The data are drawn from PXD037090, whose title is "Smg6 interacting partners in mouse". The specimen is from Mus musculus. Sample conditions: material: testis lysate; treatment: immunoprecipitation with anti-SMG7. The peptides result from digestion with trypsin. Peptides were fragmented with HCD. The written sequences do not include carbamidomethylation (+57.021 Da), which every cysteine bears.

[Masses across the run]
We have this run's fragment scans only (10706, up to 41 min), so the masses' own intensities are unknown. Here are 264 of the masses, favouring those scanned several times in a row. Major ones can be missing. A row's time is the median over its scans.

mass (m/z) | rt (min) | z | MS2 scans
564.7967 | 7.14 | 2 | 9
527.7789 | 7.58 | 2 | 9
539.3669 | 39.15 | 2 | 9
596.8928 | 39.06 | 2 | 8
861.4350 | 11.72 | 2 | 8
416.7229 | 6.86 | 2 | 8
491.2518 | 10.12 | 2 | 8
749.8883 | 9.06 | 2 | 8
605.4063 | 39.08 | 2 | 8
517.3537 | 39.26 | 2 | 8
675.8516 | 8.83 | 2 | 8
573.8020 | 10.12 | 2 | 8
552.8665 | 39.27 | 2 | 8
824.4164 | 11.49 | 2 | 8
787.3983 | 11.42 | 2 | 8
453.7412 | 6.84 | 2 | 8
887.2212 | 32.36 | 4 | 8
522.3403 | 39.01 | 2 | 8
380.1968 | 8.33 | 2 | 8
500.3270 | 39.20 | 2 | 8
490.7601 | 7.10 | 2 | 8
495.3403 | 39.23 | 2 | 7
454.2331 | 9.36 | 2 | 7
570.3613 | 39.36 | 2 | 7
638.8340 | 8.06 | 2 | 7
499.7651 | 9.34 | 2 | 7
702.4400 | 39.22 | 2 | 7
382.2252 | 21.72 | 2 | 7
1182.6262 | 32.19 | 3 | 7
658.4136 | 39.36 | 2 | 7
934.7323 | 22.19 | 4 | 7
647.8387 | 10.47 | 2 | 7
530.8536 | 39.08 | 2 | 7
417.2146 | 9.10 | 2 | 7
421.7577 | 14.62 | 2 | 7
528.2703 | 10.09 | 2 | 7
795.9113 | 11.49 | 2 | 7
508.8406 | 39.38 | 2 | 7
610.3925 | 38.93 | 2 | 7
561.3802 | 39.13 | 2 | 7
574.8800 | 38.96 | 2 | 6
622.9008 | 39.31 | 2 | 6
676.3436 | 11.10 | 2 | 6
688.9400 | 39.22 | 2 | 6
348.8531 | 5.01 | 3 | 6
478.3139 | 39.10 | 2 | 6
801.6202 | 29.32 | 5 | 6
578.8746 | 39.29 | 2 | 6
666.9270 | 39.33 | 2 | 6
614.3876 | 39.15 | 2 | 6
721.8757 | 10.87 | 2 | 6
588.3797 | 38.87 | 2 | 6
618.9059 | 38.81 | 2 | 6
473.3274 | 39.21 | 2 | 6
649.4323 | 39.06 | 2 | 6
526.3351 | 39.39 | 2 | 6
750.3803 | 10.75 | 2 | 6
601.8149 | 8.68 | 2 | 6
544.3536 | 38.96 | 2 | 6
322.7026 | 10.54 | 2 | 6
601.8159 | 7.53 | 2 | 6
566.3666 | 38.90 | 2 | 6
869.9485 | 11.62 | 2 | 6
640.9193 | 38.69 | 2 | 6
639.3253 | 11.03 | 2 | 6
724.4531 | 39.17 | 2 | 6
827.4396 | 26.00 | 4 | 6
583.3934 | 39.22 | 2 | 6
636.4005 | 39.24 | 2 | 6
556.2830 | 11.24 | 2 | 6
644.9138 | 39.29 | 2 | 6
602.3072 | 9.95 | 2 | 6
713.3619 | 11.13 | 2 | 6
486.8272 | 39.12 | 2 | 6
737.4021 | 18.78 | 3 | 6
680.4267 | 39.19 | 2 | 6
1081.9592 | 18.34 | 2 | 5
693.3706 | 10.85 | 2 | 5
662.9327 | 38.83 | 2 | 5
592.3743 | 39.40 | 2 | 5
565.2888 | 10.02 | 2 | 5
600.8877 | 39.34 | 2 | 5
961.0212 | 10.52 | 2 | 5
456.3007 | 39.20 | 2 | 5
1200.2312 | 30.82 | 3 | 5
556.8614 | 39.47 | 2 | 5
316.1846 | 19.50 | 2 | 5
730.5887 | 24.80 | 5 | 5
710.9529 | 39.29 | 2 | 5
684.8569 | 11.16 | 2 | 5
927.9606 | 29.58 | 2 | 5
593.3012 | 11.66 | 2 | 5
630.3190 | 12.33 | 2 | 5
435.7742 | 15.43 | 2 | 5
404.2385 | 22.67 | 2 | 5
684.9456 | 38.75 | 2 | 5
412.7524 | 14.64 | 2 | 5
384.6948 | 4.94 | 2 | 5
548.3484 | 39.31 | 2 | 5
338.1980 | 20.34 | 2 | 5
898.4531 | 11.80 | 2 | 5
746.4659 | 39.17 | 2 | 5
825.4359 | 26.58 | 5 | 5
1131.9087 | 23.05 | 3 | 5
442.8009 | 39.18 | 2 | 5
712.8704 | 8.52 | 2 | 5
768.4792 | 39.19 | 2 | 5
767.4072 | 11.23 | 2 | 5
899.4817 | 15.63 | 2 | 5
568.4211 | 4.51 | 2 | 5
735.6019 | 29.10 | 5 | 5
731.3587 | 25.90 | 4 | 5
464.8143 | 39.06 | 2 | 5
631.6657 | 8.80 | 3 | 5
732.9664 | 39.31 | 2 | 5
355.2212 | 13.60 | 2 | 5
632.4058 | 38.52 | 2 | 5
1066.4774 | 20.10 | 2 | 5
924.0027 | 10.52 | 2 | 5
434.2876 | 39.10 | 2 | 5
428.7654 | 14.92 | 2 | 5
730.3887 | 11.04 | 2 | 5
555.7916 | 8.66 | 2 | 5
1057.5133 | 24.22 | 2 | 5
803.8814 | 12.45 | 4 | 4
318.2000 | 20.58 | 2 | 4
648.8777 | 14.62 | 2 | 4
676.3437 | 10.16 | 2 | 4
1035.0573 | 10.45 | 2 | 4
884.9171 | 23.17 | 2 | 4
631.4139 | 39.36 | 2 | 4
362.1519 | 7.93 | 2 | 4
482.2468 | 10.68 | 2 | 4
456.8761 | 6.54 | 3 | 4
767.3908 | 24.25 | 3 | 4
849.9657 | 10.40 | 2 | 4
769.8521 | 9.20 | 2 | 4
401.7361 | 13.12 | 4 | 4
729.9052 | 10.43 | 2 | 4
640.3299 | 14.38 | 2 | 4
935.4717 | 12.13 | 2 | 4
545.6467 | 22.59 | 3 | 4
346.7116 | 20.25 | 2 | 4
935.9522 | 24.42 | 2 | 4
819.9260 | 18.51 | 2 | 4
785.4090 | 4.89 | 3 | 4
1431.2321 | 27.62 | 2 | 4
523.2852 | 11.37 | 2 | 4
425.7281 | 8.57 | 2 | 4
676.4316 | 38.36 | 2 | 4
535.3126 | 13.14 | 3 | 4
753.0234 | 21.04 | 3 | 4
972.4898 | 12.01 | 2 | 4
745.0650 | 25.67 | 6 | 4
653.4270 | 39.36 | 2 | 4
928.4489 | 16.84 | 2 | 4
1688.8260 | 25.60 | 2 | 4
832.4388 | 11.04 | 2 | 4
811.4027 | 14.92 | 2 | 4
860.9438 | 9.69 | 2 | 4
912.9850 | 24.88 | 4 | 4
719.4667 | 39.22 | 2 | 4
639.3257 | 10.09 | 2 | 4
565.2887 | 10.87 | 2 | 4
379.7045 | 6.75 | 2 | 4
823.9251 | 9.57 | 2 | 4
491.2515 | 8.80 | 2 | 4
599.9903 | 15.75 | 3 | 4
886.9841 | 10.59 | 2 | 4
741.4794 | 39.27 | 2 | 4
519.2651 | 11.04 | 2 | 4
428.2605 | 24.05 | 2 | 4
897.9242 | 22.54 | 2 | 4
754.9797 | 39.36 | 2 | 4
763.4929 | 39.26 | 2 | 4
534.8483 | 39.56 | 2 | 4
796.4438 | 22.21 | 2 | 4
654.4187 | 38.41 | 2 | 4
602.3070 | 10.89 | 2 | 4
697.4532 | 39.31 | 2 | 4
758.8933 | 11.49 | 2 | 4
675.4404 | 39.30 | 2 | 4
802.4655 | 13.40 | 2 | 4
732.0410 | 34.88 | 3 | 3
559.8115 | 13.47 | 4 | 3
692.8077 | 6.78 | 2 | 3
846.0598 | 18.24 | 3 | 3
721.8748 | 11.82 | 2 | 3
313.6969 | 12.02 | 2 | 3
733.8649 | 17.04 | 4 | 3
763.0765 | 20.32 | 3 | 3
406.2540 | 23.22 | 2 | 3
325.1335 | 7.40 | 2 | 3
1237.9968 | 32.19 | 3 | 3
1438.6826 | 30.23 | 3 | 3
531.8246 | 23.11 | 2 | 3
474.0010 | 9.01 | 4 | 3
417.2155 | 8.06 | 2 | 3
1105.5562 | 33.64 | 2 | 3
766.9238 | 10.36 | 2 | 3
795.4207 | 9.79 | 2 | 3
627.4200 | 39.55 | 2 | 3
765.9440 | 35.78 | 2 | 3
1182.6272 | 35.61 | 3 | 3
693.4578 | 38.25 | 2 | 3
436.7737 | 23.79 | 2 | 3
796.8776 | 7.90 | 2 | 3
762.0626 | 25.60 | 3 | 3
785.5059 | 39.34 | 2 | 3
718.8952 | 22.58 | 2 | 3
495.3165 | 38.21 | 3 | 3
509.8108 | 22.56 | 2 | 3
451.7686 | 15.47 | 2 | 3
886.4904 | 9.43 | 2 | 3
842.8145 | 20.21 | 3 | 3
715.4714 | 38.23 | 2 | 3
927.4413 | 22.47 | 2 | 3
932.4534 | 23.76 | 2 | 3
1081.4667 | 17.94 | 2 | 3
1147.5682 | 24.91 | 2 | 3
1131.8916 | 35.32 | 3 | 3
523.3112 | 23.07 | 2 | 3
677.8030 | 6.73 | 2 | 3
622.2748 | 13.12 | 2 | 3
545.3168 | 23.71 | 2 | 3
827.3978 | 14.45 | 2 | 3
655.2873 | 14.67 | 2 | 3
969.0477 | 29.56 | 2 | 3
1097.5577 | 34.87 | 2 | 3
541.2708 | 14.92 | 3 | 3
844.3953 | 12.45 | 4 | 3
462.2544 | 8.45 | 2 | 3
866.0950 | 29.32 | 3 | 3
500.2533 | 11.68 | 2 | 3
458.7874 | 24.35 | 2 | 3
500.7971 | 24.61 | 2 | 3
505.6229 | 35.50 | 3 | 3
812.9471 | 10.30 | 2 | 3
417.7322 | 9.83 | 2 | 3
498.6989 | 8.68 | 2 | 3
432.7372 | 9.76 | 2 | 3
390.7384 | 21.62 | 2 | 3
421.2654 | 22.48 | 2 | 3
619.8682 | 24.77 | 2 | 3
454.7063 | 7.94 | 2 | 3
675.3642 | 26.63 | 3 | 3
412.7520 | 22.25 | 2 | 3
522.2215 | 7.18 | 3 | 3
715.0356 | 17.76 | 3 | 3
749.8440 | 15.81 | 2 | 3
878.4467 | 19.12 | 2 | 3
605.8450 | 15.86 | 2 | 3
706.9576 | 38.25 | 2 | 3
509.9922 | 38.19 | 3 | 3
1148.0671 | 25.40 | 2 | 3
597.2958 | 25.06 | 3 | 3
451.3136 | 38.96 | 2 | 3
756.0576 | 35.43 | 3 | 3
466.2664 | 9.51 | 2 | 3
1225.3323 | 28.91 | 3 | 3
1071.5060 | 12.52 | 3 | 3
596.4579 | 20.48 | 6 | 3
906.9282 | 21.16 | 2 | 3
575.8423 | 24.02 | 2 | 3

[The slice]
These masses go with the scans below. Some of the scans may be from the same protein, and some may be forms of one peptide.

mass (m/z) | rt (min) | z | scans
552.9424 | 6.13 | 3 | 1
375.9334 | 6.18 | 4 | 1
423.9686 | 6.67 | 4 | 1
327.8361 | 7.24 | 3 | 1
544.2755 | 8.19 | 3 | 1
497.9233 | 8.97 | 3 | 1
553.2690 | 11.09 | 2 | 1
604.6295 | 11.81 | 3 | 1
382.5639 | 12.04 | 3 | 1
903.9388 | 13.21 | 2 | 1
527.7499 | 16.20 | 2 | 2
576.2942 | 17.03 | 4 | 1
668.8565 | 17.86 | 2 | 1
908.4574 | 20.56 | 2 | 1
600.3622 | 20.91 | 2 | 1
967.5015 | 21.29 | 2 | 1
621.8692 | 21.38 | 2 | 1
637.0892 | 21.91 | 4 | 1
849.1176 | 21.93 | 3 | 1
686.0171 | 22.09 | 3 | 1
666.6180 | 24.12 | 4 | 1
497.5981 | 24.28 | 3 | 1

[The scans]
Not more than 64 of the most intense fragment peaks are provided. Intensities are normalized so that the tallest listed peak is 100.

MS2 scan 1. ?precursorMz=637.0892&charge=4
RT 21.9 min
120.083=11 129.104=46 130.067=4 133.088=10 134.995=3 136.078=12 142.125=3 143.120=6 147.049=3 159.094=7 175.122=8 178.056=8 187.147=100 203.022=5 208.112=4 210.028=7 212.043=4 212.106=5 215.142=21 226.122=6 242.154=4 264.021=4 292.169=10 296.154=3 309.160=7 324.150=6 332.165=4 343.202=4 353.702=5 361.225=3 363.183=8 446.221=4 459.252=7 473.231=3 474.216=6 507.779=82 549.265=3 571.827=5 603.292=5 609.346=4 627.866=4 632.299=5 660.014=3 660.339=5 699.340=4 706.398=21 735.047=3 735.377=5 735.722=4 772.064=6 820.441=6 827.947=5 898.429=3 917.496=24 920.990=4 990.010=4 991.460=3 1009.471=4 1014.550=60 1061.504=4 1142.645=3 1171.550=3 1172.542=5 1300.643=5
Fragment assignments:
mz,ion
187.15,a2
507.78,y9++
1014.55,y9
917.50,y8
706.40,y6
215.14,b2
136.08,immonium Y
120.08,immonium F
292.17,int. YK
175.12,y1
363.18,int. PQH
309.16,int. PPN
159.09,immonium W
459.25,y8++
226.12,int. QP
820.44,y7
324.15,int. HW
212.11,int. PN
353.70,y6++
735.38,y18+++ 13C
827.95,y14++
571.83,y10++
242.15,int. LQ
609.35,y5
343.20,b3
920.99,y15++
1142.65,y10
296.15,int. HW-CO
735.05,y18+++
361.23,y3
660.01,y16+++
549.27,int. PQHW
What it could be:
- TLQPQHWTTFYKPPNPTFSVR - 90%
Protein: Rho GTPase-activating protein 29 (Arhgap29, Q8CGF1)

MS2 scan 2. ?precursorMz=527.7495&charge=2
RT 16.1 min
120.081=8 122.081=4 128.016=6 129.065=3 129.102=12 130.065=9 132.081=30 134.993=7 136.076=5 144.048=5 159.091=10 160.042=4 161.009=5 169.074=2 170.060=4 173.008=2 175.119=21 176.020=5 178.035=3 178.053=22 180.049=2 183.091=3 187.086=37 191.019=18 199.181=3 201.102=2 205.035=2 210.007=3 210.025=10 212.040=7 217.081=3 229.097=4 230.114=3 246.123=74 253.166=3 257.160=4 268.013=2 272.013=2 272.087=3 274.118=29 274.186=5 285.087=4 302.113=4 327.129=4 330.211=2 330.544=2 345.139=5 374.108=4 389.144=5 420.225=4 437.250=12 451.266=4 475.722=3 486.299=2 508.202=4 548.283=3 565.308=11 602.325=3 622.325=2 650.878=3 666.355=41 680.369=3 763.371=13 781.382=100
Fragment assignments:
mz,ion
781.38,y6
246.12,a2
666.36,y5
274.12,b2
175.12,y1
763.37,y6-H2O
437.25,y3
565.31,y4
159.09,immonium W
136.08,immonium Y
274.19,y2
345.14,int. DTQ
389.14,b3
420.23,y3-NH3
508.20,int. DTQY
327.13,int. DTQ-H2O
257.16,y2-NH3
302.11,int. WD
548.28,y4-NH3
217.08,int. DT
230.11,int. TQ
475.72,y7-NH3++
What it could be:
- SWDTQYVR - 99%
Protein: Rho GTPase-activating protein 29 (Arhgap29, Q8CGF1)

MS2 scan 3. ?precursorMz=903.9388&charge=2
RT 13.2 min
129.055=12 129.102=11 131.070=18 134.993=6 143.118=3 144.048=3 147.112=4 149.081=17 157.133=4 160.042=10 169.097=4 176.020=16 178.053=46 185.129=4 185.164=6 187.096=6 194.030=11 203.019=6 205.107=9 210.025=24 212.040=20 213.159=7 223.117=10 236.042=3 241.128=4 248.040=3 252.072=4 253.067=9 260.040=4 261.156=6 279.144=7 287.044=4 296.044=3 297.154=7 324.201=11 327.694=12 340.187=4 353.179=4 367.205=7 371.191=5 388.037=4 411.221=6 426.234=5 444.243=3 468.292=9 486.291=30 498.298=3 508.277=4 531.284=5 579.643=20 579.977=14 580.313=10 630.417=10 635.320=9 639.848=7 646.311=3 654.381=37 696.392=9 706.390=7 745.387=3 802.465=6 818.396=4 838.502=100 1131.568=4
Fragment assignments:
mz,ion
129.10,y1-H2O
261.16,y2
531.28,y5
147.11,y1
1131.57,y10
745.39,y7
646.31,y6
What it could be:
- ATSSSELEEKVDGNVNK - 90%
Protein: Rho GTPase-activating protein 29 (Arhgap29, Q8CGF1)

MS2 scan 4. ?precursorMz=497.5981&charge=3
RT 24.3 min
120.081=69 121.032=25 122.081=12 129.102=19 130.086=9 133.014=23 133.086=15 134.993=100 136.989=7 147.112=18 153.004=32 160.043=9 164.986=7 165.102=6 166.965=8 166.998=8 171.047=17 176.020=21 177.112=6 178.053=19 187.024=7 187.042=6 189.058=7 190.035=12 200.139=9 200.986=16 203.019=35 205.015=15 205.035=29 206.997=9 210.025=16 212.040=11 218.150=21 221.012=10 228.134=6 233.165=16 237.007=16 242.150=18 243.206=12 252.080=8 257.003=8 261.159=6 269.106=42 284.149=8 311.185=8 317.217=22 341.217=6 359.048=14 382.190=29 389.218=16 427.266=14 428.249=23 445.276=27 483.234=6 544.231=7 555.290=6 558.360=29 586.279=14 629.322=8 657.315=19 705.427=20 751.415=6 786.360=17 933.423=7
Fragment assignments:
mz,ion
120.08,immonium F
269.11,b2
382.19,b3
558.36,y5
445.28,y4
428.25,y4-NH3
317.22,y3
218.15,y2
705.43,y6
129.10,y1-H2O
657.32,b6
147.11,y1
786.36,b7
389.22,int. FIQ
427.27,y4-H2O
586.28,b5
200.14,y2-H2O
130.09,y1-NH3
629.32,a6
933.42,b8
341.22,int. IQV
What it could be:
- MHIFGAEFIQVAK - 99%
Protein: Rho GTPase-activating protein 29 (Arhgap29, Q8CGF1)

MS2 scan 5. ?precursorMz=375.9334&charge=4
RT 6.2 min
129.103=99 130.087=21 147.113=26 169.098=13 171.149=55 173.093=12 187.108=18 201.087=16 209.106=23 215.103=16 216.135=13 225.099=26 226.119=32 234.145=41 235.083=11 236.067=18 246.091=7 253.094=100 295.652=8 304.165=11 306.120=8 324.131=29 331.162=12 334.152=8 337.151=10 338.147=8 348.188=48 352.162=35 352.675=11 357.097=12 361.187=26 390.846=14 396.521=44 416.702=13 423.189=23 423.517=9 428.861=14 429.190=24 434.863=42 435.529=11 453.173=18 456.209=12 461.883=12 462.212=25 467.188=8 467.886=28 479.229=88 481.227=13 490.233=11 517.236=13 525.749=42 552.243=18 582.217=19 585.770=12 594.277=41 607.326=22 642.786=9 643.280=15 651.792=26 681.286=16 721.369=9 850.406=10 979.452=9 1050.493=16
Fragment assignments:
mz,ion
253.09,int. DH
129.10,y1-H2O
479.23,y4
171.15,a2
348.19,y3
396.52,y10+++
434.86,y11+++
525.75,y9++
234.15,y2
594.28,y10++
352.16,int. VDH
226.12,b4++
324.13,int. DHA
467.89,y12+++
361.19,y6++
651.79,y11++
147.11,y1
225.10,int. DH-CO
209.11,int. HA
607.33,y5
130.09,y1-NH3
187.11,int. VD-CO
453.17,int. DHAE
215.10,int. VD
1050.49,y9
201.09,int. AE
643.28,y11-NH3++
517.24,y9-NH3++
216.14,y2-H2O
481.23,y8-H2O++
416.70,y7-H2O++
173.09,int. AE-CO
331.16,y3-NH3
585.77,y10-NH3++
304.17,y5++
352.68,y6-NH3++
490.23,y8++
850.41,y7
721.37,y6
979.45,y8
642.79,y11-H2O++
295.65,y5-NH3++
467.19,int. HAEE
338.15,int. HAE
246.09,int. MN
What it could be:
- VVDHAEENKMNSK - 99%
Protein: Rho GTPase-activating protein 29 (Arhgap29, Q8CGF1)

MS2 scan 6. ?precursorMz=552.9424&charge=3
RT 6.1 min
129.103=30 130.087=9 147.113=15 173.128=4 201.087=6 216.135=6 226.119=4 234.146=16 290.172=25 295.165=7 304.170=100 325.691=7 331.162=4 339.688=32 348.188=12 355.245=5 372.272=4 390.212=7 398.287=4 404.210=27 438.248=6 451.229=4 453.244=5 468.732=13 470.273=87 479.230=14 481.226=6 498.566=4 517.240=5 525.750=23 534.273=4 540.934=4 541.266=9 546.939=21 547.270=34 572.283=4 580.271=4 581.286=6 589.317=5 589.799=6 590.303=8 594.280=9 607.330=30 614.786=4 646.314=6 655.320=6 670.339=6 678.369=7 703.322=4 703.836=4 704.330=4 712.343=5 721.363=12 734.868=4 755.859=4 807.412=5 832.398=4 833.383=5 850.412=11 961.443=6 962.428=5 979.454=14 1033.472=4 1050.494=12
Relative to scan 5, the neutral mass is about 156.10 Da heavier. The peaks in common include that scan's y1, y2, y3, y4, y6, y7, y8 and y10++. Moved by the same mass, divided by the ion's charge: scan 5's b4++ to 304.17 (b5++ here).
Fragment assignments:
mz,ion
304.17,b5++
470.27,b4
547.27,precursor-NH3+++
339.69,b6++
129.10,y1-H2O
607.33,b5
404.21,b7++
525.75,b9++
546.94,precursor-H2O+++
234.15,y2
147.11,y1
979.45,y8
479.23,y4
468.73,b8++
348.19,y3
721.36,y6
1050.49,b9
850.41,y7
130.09,y1-NH3
594.28,y10++
590.30,b5-NH3
678.37,b6
295.17,b5-H2O++
216.14,y2-H2O
589.80,b10++
481.23,y8-H2O++
646.31,b11-H2O++
655.32,b11++
581.29,b10-NH3++
961.44,y8-H2O
201.09,int. AE
962.43,y8-NH3
589.32,b5-H2O
807.41,b7
712.34,b12++
453.24,b4-NH3
833.38,y7-NH3
355.25,b3
517.24,b9-NH3++
331.16,y3-NH3
755.86,b13++
1033.47,b9-NH3
832.40,y7-H2O
451.23,int. VVDH
703.84,b12-NH3++
What it could be:
- RVVDHAEENKMNSK - 99%
Protein: Rho GTPase-activating protein 29 (Arhgap29, Q8CGF1)

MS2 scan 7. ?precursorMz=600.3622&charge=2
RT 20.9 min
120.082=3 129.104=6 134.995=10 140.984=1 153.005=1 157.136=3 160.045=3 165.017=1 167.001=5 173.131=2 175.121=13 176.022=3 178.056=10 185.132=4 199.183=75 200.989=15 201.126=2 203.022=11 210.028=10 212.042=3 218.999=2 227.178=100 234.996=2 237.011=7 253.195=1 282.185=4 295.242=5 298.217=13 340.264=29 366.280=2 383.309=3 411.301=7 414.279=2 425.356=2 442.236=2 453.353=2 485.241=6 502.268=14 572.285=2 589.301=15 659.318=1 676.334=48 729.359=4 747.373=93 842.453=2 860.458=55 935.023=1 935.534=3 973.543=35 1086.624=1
Fragment assignments:
mz,ion
227.18,b2
747.37,y7
199.18,a2
860.46,y8
676.33,y6
973.54,y9
340.26,b3
589.30,y5
502.27,y4
175.12,y1
298.22,int. LLA
411.30,int. LLLA
485.24,y4-NH3
729.36,y7-H2O
185.13,int. LA
157.14,int. LA-CO
842.45,y8-H2O
425.36,a4
453.35,b4
1086.62,y10
What it could be:
- LLLLASSPTER - 90%
Protein: Rho GTPase-activating protein 29 (Arhgap29, Q8CGF1)

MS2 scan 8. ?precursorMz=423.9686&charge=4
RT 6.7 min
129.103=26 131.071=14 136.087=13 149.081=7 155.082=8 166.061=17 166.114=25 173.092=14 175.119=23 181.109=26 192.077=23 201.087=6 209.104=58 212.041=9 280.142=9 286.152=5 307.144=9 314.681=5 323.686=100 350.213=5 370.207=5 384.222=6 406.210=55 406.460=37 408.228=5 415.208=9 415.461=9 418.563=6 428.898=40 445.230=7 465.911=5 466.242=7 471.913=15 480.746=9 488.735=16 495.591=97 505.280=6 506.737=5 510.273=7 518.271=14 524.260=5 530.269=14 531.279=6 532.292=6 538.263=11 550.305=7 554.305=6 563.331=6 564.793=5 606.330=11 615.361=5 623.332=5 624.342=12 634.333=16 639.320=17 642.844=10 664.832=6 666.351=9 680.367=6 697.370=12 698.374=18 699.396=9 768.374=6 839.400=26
Fragment assignments:
mz,ion
323.69,y5++
495.59,y14+++
209.10,b2
406.21,y15++++
428.90,y12+++
406.46,y15++++ 13C
181.11,a2
166.11,y2++
175.12,y1
634.33,y12-NH3++
471.91,y13+++
173.09,int. AE-CO
530.27,y4-NH3
642.84,y12++
280.14,b3
480.75,y9++
445.23,y8++
201.09,int. AE
314.68,y5-H2O++
286.15,int. ER
What it could be:
- AHAEPARAAGDVSERR - 99%
Protein: Rho GTPase-activating protein 29 (Arhgap29, Q8CGF1)

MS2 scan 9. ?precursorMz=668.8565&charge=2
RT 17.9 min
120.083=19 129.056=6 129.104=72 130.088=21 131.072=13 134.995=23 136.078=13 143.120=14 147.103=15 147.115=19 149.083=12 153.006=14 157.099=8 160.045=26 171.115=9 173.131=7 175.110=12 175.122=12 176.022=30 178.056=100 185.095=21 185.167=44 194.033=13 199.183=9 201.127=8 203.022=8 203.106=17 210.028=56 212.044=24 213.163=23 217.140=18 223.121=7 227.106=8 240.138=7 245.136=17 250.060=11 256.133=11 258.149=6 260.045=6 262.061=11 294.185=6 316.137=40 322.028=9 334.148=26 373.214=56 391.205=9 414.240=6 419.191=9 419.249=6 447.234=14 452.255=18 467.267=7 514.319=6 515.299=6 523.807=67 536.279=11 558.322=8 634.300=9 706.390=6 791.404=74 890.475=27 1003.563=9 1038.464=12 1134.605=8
Fragment assignments:
mz,ion
791.40,y7
129.10,y1-H2O
373.21,y3
316.14,b3-H2O
890.48,y8
334.15,b3
185.10,b2-H2O
130.09,y1-NH3
147.12,y1
203.11,b2
447.23,b4
136.08,immonium Y
175.11,a2
536.28,y4
256.13,int. PSA
1003.56,y9
1134.61,y10
258.15,y2-H2O
What it could be:
- TTMIVPSAYPEK - 90%
Protein: Rho GTPase-activating protein 29 (Arhgap29, Q8CGF1)

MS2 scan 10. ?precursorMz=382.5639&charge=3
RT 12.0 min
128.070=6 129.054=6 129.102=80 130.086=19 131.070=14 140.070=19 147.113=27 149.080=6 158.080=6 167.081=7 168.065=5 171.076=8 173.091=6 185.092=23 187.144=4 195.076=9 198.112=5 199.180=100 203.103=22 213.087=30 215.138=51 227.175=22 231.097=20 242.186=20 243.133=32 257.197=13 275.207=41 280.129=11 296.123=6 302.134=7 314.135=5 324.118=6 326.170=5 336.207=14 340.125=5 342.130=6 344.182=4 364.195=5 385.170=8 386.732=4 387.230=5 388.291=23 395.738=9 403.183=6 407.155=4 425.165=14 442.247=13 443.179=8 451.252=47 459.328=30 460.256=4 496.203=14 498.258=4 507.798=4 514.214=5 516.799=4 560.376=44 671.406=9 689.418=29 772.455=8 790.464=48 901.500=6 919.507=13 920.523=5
Fragment assignments:
mz,ion
199.18,a2
129.10,y1-H2O
215.14,int. LE-CO
790.46,y7
451.25,y8-H2O++
560.38,y5
275.21,y2
243.13,int. LE
213.09,int. ET-H2O
459.33,y4
689.42,y6
147.11,y1
388.29,y3
203.10,int. ET-CO
227.18,b2
231.10,int. ET
242.19,int. LK
130.09,y1-NH3
336.21,y6-H2O++
257.20,y2-H2O
919.51,y8
671.41,y6-H2O
395.74,y7++
772.46,y7-H2O
302.13,int. ETA
901.50,y8-H2O
173.09,int. TA
403.18,int. TETA
326.17,int. LET-H2O
507.80,y9-H2O++
386.73,y7-H2O++
460.26,y8++
516.80,y9++
344.18,int. LET
What it could be:
- LLETETALKK - 99%
Protein: Rho GTPase-activating protein 29 (Arhgap29, Q8CGF1)

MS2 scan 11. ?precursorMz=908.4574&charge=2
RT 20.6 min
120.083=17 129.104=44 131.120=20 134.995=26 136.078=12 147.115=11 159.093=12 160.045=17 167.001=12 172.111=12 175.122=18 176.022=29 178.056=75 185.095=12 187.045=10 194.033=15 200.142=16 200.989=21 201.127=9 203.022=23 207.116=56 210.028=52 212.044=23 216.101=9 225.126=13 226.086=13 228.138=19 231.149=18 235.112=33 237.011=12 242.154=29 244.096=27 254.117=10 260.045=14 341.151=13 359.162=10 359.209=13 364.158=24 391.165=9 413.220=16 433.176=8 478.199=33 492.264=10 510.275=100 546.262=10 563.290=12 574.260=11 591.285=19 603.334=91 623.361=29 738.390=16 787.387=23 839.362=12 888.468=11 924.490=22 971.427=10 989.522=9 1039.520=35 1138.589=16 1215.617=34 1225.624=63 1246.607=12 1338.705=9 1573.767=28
Fragment assignments:
mz,ion
510.28,y4
1225.62,y11
207.12,a2
129.10,y1-H2O
1039.52,y9
235.11,b2
478.20,b4
623.36,y5
364.16,b3
924.49,y8
591.29,b5
120.08,immonium F
1138.59,y10
738.39,y6
413.22,y3
563.29,a5
147.12,y1
574.26,b5-NH3
492.26,y4-H2O
391.17,int. FEN
1338.71,y12
What it could be:
- SFENISVDSVDLPHEK - 90%
Protein: Rho GTPase-activating protein 29 (Arhgap29, Q8CGF1)

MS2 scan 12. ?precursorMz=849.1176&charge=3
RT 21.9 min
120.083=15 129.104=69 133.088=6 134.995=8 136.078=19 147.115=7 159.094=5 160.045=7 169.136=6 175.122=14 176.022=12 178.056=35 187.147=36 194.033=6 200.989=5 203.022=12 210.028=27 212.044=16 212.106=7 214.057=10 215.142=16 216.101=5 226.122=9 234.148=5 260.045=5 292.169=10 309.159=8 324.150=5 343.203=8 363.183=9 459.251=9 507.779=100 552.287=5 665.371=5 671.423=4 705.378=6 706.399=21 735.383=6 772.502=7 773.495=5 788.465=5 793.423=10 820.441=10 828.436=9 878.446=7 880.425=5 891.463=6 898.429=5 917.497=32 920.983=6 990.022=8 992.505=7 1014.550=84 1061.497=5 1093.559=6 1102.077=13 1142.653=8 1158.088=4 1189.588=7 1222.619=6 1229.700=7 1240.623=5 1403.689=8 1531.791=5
Same neutral mass as scan 1, at another charge and at about the same time. The peaks in common include that scan's y6, y7, y8, y8++, y9, y9++, y10 and y15++.
Fragment assignments:
mz,ion
507.78,y9++
1014.55,y9
187.15,a2
917.50,y8
706.40,y6
136.08,immonium Y
215.14,b2
120.08,immonium F
175.12,y1
1102.08,y18++
292.17,int. YK
820.44,y7
363.18,int. PQH
459.25,y8++
226.12,int. QP
1403.69,b11
1142.65,y10
343.20,b3
309.16,int. PPN
212.11,int. PN
992.51,b8
891.46,b7
1093.56,b9
1222.62,b10-H2O
705.38,b6
920.98,y15++
1240.62,b10
1531.79,b12
159.09,immonium W
324.15,int. HW
What it could be:
- TLQPQHWTTFYKPPNPTFSVR - 90%
Protein: Rho GTPase-activating protein 29 (Arhgap29, Q8CGF1)

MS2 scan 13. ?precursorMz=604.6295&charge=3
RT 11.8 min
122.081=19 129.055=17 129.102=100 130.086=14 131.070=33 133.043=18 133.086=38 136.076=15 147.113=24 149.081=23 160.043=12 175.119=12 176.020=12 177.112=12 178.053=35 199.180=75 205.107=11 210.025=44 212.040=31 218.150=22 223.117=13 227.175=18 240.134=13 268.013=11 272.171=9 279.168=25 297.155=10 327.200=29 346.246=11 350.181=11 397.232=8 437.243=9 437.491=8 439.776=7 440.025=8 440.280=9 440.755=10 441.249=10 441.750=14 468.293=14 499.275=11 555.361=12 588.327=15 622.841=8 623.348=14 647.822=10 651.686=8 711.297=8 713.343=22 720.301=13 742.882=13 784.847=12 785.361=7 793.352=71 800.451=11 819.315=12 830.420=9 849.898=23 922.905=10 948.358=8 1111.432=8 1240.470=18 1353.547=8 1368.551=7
Fragment assignments:
mz,ion
129.10,y1-H2O
199.18,a2
793.35,y12++
147.11,y1
849.90,y13++
218.15,y2
713.34,y11++
133.04,immonium C(cam)
227.18,b2
136.08,immonium Y
130.09,y1-NH3
784.85,y12-NH3++
346.25,y3
647.82,y10++
What it could be:
- LLCMQRQDEYEKAK - 99%
Protein: Rho GTPase-activating protein 29 (Arhgap29, Q8CGF1)

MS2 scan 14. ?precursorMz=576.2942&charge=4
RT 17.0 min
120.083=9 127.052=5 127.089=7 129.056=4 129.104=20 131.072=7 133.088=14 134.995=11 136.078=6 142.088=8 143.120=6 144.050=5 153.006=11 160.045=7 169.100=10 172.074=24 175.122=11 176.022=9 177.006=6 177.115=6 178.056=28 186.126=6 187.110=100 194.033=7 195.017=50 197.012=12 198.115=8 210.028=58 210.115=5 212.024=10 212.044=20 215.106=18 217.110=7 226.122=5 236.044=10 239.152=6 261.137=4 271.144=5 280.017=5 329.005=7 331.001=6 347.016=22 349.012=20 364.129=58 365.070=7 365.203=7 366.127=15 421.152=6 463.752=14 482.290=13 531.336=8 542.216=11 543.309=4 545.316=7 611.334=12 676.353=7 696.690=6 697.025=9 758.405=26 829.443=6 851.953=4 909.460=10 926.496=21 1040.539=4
Fragment assignments:
mz,ion
187.11,a2
758.41,y6
926.50,y8
215.11,b2
463.75,y8++
482.29,y4
611.33,y5
175.12,y1
909.46,y16++
120.08,immonium F
697.03,y19+++ 13C
829.44,y7
696.69,y19+++
271.14,int. VGN
1040.54,y9
851.95,y15++
What it could be:
- DVGNVDSDKFGKNPAFEGLHR - 90%
Protein: Rho GTPase-activating protein 29 (Arhgap29, Q8CGF1)

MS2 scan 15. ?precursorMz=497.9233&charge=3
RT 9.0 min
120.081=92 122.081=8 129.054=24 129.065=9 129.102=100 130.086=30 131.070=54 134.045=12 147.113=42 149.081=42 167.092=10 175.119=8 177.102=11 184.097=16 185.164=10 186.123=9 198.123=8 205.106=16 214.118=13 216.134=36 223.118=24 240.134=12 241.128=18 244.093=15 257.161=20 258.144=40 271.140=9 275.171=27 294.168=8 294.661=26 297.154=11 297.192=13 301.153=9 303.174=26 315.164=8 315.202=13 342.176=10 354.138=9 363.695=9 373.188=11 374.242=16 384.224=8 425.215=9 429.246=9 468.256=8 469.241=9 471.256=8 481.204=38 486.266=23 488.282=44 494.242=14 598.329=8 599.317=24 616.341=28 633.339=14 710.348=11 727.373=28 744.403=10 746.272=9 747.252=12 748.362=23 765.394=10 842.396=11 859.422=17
Fragment assignments:
mz,ion
129.10,y1-H2O
120.08,immonium F
488.28,y4
147.11,y1
258.14,y2-NH3
216.13,b2
130.09,y1-NH3
616.34,y5
727.37,y6-NH3
275.17,y2
599.32,y5-NH3
748.36,b7
486.27,b5
257.16,y2-H2O
859.42,y7
374.24,y3
244.09,int. DQ
633.34,b6
297.19,b3-H2O
214.12,int. VN
315.20,b3
842.40,y7-NH3
342.18,int. QNV
744.40,y6
186.12,int. VN-CO
469.24,b5-NH3
271.14,int. VNG
429.25,b4
471.26,y4-NH3
198.12,b2-H2O
468.26,b5-H2O
What it could be:
- SKVNGFDQQNVQK - 99%
Protein: Rho GTPase-activating protein 29 (Arhgap29, Q8CGF1)

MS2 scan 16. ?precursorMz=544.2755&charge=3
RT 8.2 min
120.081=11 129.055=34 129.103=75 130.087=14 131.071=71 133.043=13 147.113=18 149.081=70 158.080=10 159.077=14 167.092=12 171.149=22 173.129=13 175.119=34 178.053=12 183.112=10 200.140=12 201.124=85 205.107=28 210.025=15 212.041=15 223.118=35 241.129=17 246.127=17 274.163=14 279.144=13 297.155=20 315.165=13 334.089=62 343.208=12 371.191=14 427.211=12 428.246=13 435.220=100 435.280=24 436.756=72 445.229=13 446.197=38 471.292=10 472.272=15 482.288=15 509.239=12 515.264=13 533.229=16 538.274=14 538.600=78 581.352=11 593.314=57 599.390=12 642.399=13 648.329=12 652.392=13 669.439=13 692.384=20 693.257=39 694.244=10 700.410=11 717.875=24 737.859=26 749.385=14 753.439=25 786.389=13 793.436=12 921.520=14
Fragment assignments:
mz,ion
538.60,precursor-NH3+++
593.31,y11++
693.26,b6
446.20,b4
175.12,y1
737.86,y14++
753.44,y7-NH3
533.23,b5
482.29,y4-NH3
538.27,precursor-H2O+++
921.52,y9-NH3
133.04,immonium C(cam)
652.39,y6-NH3
343.21,y3
581.35,y5-NH3
What it could be:
- RSSDSCPATAVRAPR - 90%
Protein: Rho GTPase-activating protein 29 (Arhgap29, Q8CGF1)

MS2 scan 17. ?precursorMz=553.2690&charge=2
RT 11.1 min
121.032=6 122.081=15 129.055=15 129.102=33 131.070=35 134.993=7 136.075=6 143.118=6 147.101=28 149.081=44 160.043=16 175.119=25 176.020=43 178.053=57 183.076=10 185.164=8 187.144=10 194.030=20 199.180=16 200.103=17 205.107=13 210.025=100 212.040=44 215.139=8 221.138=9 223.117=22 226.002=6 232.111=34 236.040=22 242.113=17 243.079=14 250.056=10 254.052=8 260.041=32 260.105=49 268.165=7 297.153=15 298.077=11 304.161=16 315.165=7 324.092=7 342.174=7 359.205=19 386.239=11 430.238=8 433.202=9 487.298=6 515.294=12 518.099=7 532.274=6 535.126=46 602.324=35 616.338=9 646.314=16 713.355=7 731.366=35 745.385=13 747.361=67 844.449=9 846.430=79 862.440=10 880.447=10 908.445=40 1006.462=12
Fragment assignments:
mz,ion
846.43,y7
747.36,y6
260.11,b2
232.11,a2
175.12,y1
646.31,y5
304.16,y2
297.15,int. VTN-H2O
1006.46,y8
433.20,y3
315.17,int. VTN
532.27,y4
What it could be:
- VCVTNVEER - 99%
Protein: Rho GTPase-activating protein 29 (Arhgap29, Q8CGF1)

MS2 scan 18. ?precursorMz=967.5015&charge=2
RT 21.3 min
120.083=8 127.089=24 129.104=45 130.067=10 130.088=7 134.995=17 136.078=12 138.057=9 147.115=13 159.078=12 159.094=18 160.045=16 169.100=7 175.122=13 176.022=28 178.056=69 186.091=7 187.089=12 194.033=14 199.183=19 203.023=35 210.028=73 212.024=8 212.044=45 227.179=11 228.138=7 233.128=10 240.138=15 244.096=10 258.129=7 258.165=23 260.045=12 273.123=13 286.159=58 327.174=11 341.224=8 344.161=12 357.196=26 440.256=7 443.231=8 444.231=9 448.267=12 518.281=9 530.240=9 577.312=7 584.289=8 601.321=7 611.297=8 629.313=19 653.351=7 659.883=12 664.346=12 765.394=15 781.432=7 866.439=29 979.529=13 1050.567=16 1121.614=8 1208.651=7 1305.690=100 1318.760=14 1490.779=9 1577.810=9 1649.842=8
Fragment assignments:
mz,ion
1305.69,y13
286.16,b2
129.10,y1-H2O
866.44,y8
357.20,b3
258.17,a2
629.31,b6
159.09,immonium W
1050.57,y10
765.39,y7
273.12,int. SGQ
979.53,y9
147.12,y1
664.35,y6
344.16,int. ASGQ
448.27,y4
327.17,int. PSAA
444.23,b4
1577.81,y16
1490.78,y15
611.30,b6-H2O
1121.61,y11
1208.65,y12
440.26,int. PSAAI
601.32,a6
130.09,y1-NH3
577.31,y5
653.35,y13++
What it could be:
- VWASGQPSAAITTSEMGLK - 90%
Protein: Rho GTPase-activating protein 29 (Arhgap29, Q8CGF1)

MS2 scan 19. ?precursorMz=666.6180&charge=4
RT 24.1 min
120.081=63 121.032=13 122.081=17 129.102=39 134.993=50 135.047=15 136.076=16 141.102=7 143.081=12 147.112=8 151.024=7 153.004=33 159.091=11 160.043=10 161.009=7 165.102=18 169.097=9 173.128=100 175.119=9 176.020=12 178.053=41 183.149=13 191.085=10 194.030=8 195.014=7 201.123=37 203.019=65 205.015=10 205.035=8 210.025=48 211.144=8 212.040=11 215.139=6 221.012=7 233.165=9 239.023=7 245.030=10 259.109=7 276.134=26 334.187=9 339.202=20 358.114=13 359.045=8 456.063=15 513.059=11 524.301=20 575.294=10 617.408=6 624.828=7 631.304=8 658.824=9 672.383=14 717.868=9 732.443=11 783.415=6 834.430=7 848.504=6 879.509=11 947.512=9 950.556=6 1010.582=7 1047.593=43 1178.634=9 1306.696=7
Fragment assignments:
mz,ion
173.13,a2
120.08,immonium F
1047.59,y9
129.10,y1-H2O
201.12,b2
339.20,int. PIQ
524.30,y9++
672.38,b6
732.44,y6
879.51,y7
1178.63,y10
334.19,int. PVH
147.11,y1
1306.70,y11
950.56,y8
What it could be:
- TVFQPVHPIQPIQMPAFTTVQRK - 90%
Protein: CCR4-NOT transcription complex subunit 10 (Cnot10, Q8BH15)

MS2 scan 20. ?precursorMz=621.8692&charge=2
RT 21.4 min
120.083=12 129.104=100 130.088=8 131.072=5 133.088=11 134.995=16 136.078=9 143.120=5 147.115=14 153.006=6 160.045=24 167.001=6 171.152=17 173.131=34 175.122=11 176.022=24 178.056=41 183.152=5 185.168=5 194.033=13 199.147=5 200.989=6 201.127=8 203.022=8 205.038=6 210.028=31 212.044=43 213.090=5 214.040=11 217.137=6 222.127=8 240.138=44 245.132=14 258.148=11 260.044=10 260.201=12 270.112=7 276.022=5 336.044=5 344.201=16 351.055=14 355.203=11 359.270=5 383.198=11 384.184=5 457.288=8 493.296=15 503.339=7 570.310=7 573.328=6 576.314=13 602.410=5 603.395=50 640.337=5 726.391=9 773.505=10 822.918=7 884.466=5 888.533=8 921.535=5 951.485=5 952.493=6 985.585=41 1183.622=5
Fragment assignments:
mz,ion
129.10,y1-H2O
603.40,y5
240.14,b2-H2O
985.59,y9
344.20,int. PFV
493.30,y9++
147.12,y1
120.08,immonium F
260.20,y2
383.20,int. PDGI
258.15,b2
355.20,b3
773.51,y7
888.53,y8
457.29,int. IPFV
130.09,y1-NH3
270.11,int. PDG
359.27,y3
640.34,b6
884.47,b8
What it could be:
- KEPDGIPFVLK - 90%
Protein: Rho GTPase-activating protein 29 (Arhgap29, Q8CGF1)

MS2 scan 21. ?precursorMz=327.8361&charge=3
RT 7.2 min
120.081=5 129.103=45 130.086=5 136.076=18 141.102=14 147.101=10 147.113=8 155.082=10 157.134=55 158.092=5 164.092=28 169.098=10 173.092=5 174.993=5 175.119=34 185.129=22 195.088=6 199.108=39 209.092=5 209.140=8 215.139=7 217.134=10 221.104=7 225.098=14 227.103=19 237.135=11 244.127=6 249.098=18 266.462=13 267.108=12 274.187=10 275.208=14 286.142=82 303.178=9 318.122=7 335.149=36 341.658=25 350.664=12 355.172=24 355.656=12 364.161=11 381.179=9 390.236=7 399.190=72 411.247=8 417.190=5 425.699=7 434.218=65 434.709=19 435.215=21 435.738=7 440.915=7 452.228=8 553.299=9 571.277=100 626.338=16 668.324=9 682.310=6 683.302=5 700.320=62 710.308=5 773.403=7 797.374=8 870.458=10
Fragment assignments:
mz,ion
571.28,y4
286.14,y4++
399.19,y6++
434.22,y3
700.32,y5
157.13,a2
199.11,int. PE-CO
335.15,y2
175.12,y1
341.66,y5-H2O++
185.13,b2
434.71,y7++
227.10,int. PE
249.10,int. EH-H2O
141.10,int. AP-CO
266.46,y6+++
350.66,y5++
267.11,int. EH
364.16,int. PEH
237.14,int. HV
169.10,int. AP
209.14,int. HV-CO
797.37,y6
425.70,y7-H2O++
318.12,y2-NH3
682.31,y5-H2O
209.09,int. PE-H2O
158.09,y1-NH3
417.19,y3-NH3
What it could be:
- IAPEHVCR - 99%
Protein: Histone H2A-Bbd type 1 (H2ab1, Q9CQ70)

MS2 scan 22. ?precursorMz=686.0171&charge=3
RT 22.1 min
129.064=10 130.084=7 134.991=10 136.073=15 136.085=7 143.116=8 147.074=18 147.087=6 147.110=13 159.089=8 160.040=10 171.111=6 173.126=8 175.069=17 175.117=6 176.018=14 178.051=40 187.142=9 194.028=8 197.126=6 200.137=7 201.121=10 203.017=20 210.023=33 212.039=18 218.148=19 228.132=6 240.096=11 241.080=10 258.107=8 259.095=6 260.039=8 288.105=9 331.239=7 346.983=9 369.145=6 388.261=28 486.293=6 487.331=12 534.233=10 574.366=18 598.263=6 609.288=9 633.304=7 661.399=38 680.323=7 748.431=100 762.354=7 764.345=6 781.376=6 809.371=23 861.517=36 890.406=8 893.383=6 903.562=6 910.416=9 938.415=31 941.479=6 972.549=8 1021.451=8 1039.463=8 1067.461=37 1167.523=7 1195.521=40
Fragment assignments:
mz,ion
748.43,y8
1195.52,b10
661.40,y7
1067.46,b9
861.52,y9
938.42,b8
388.26,y4
809.37,b7
574.37,y6
487.33,y5
534.23,b9++
609.29,b5
910.42,a8
288.11,b3-H2O
1039.46,a9
972.55,y10-NH3
1167.52,a10
331.24,y3
680.32,b6
598.26,b10++
781.38,a7
941.48,y17++
259.10,int. EE
What it could be:
- SSMFRAEEEQLSSSVGLAK - 90%
Protein: Rho GTPase-activating protein 29 (Arhgap29, Q8CGF1)

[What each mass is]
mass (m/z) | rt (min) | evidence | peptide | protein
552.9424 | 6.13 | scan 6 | RVVDHAEENKMNSK | Arhgap29
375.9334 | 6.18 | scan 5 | VVDHAEENKMNSK | Arhgap29
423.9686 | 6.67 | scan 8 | AHAEPARAAGDVSERR | Arhgap29
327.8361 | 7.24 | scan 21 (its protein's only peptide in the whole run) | IAPEHVCR | H2ab1 (rests on one peptide)
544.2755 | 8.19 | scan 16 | RSSDSCPATAVRAPR | Arhgap29
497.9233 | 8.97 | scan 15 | SKVNGFDQQNVQK | Arhgap29
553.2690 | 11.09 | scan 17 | VCVTNVEER | Arhgap29
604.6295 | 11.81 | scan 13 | LLCMQRQDEYEKAK | Arhgap29
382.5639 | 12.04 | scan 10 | LLETETALKK | Arhgap29
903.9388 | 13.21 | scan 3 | ATSSSELEEKVDGNVNK | Arhgap29
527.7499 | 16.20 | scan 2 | SWDTQYVR | Arhgap29
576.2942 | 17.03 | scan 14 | DVGNVDSDKFGKNPAFEGLHR | Arhgap29
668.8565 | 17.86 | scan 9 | TTMIVPSAYPEK | Arhgap29
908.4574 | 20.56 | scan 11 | SFENISVDSVDLPHEK | Arhgap29
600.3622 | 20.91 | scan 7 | LLLLASSPTER | Arhgap29
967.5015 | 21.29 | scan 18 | VWASGQPSAAITTSEMGLK | Arhgap29
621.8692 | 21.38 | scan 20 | KEPDGIPFVLK | Arhgap29
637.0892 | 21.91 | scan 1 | TLQPQHWTTFYKPPNPTFSVR | Arhgap29
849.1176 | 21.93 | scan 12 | TLQPQHWTTFYKPPNPTFSVR | Arhgap29
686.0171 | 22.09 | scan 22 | SSMFRAEEEQLSSSVGLAK | Arhgap29
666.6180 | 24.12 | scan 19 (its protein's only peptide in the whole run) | TVFQPVHPIQPIQMPAFTTVQRK | Cnot10 (rests on one peptide)
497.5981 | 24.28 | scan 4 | MHIFGAEFIQVAK | Arhgap29

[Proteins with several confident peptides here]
- Scans 1, 2, 3, 4, 5, 6, 7, 8, 9, 10, 11, 12, 13, 14, 15, 16, 17, 18, 20 and 22: 19 peptides of Rho GTPase-activating protein 29 (Arhgap29, Q8CGF1). These scans cover residues 14-32, 171-186, 318-327, 330-362, 391-399, 469-485, 668-691, 829-842, 1034-1044, 1048-1068, 1077-1097, 1104-1115 and 1132-1182 of its 1266 residues.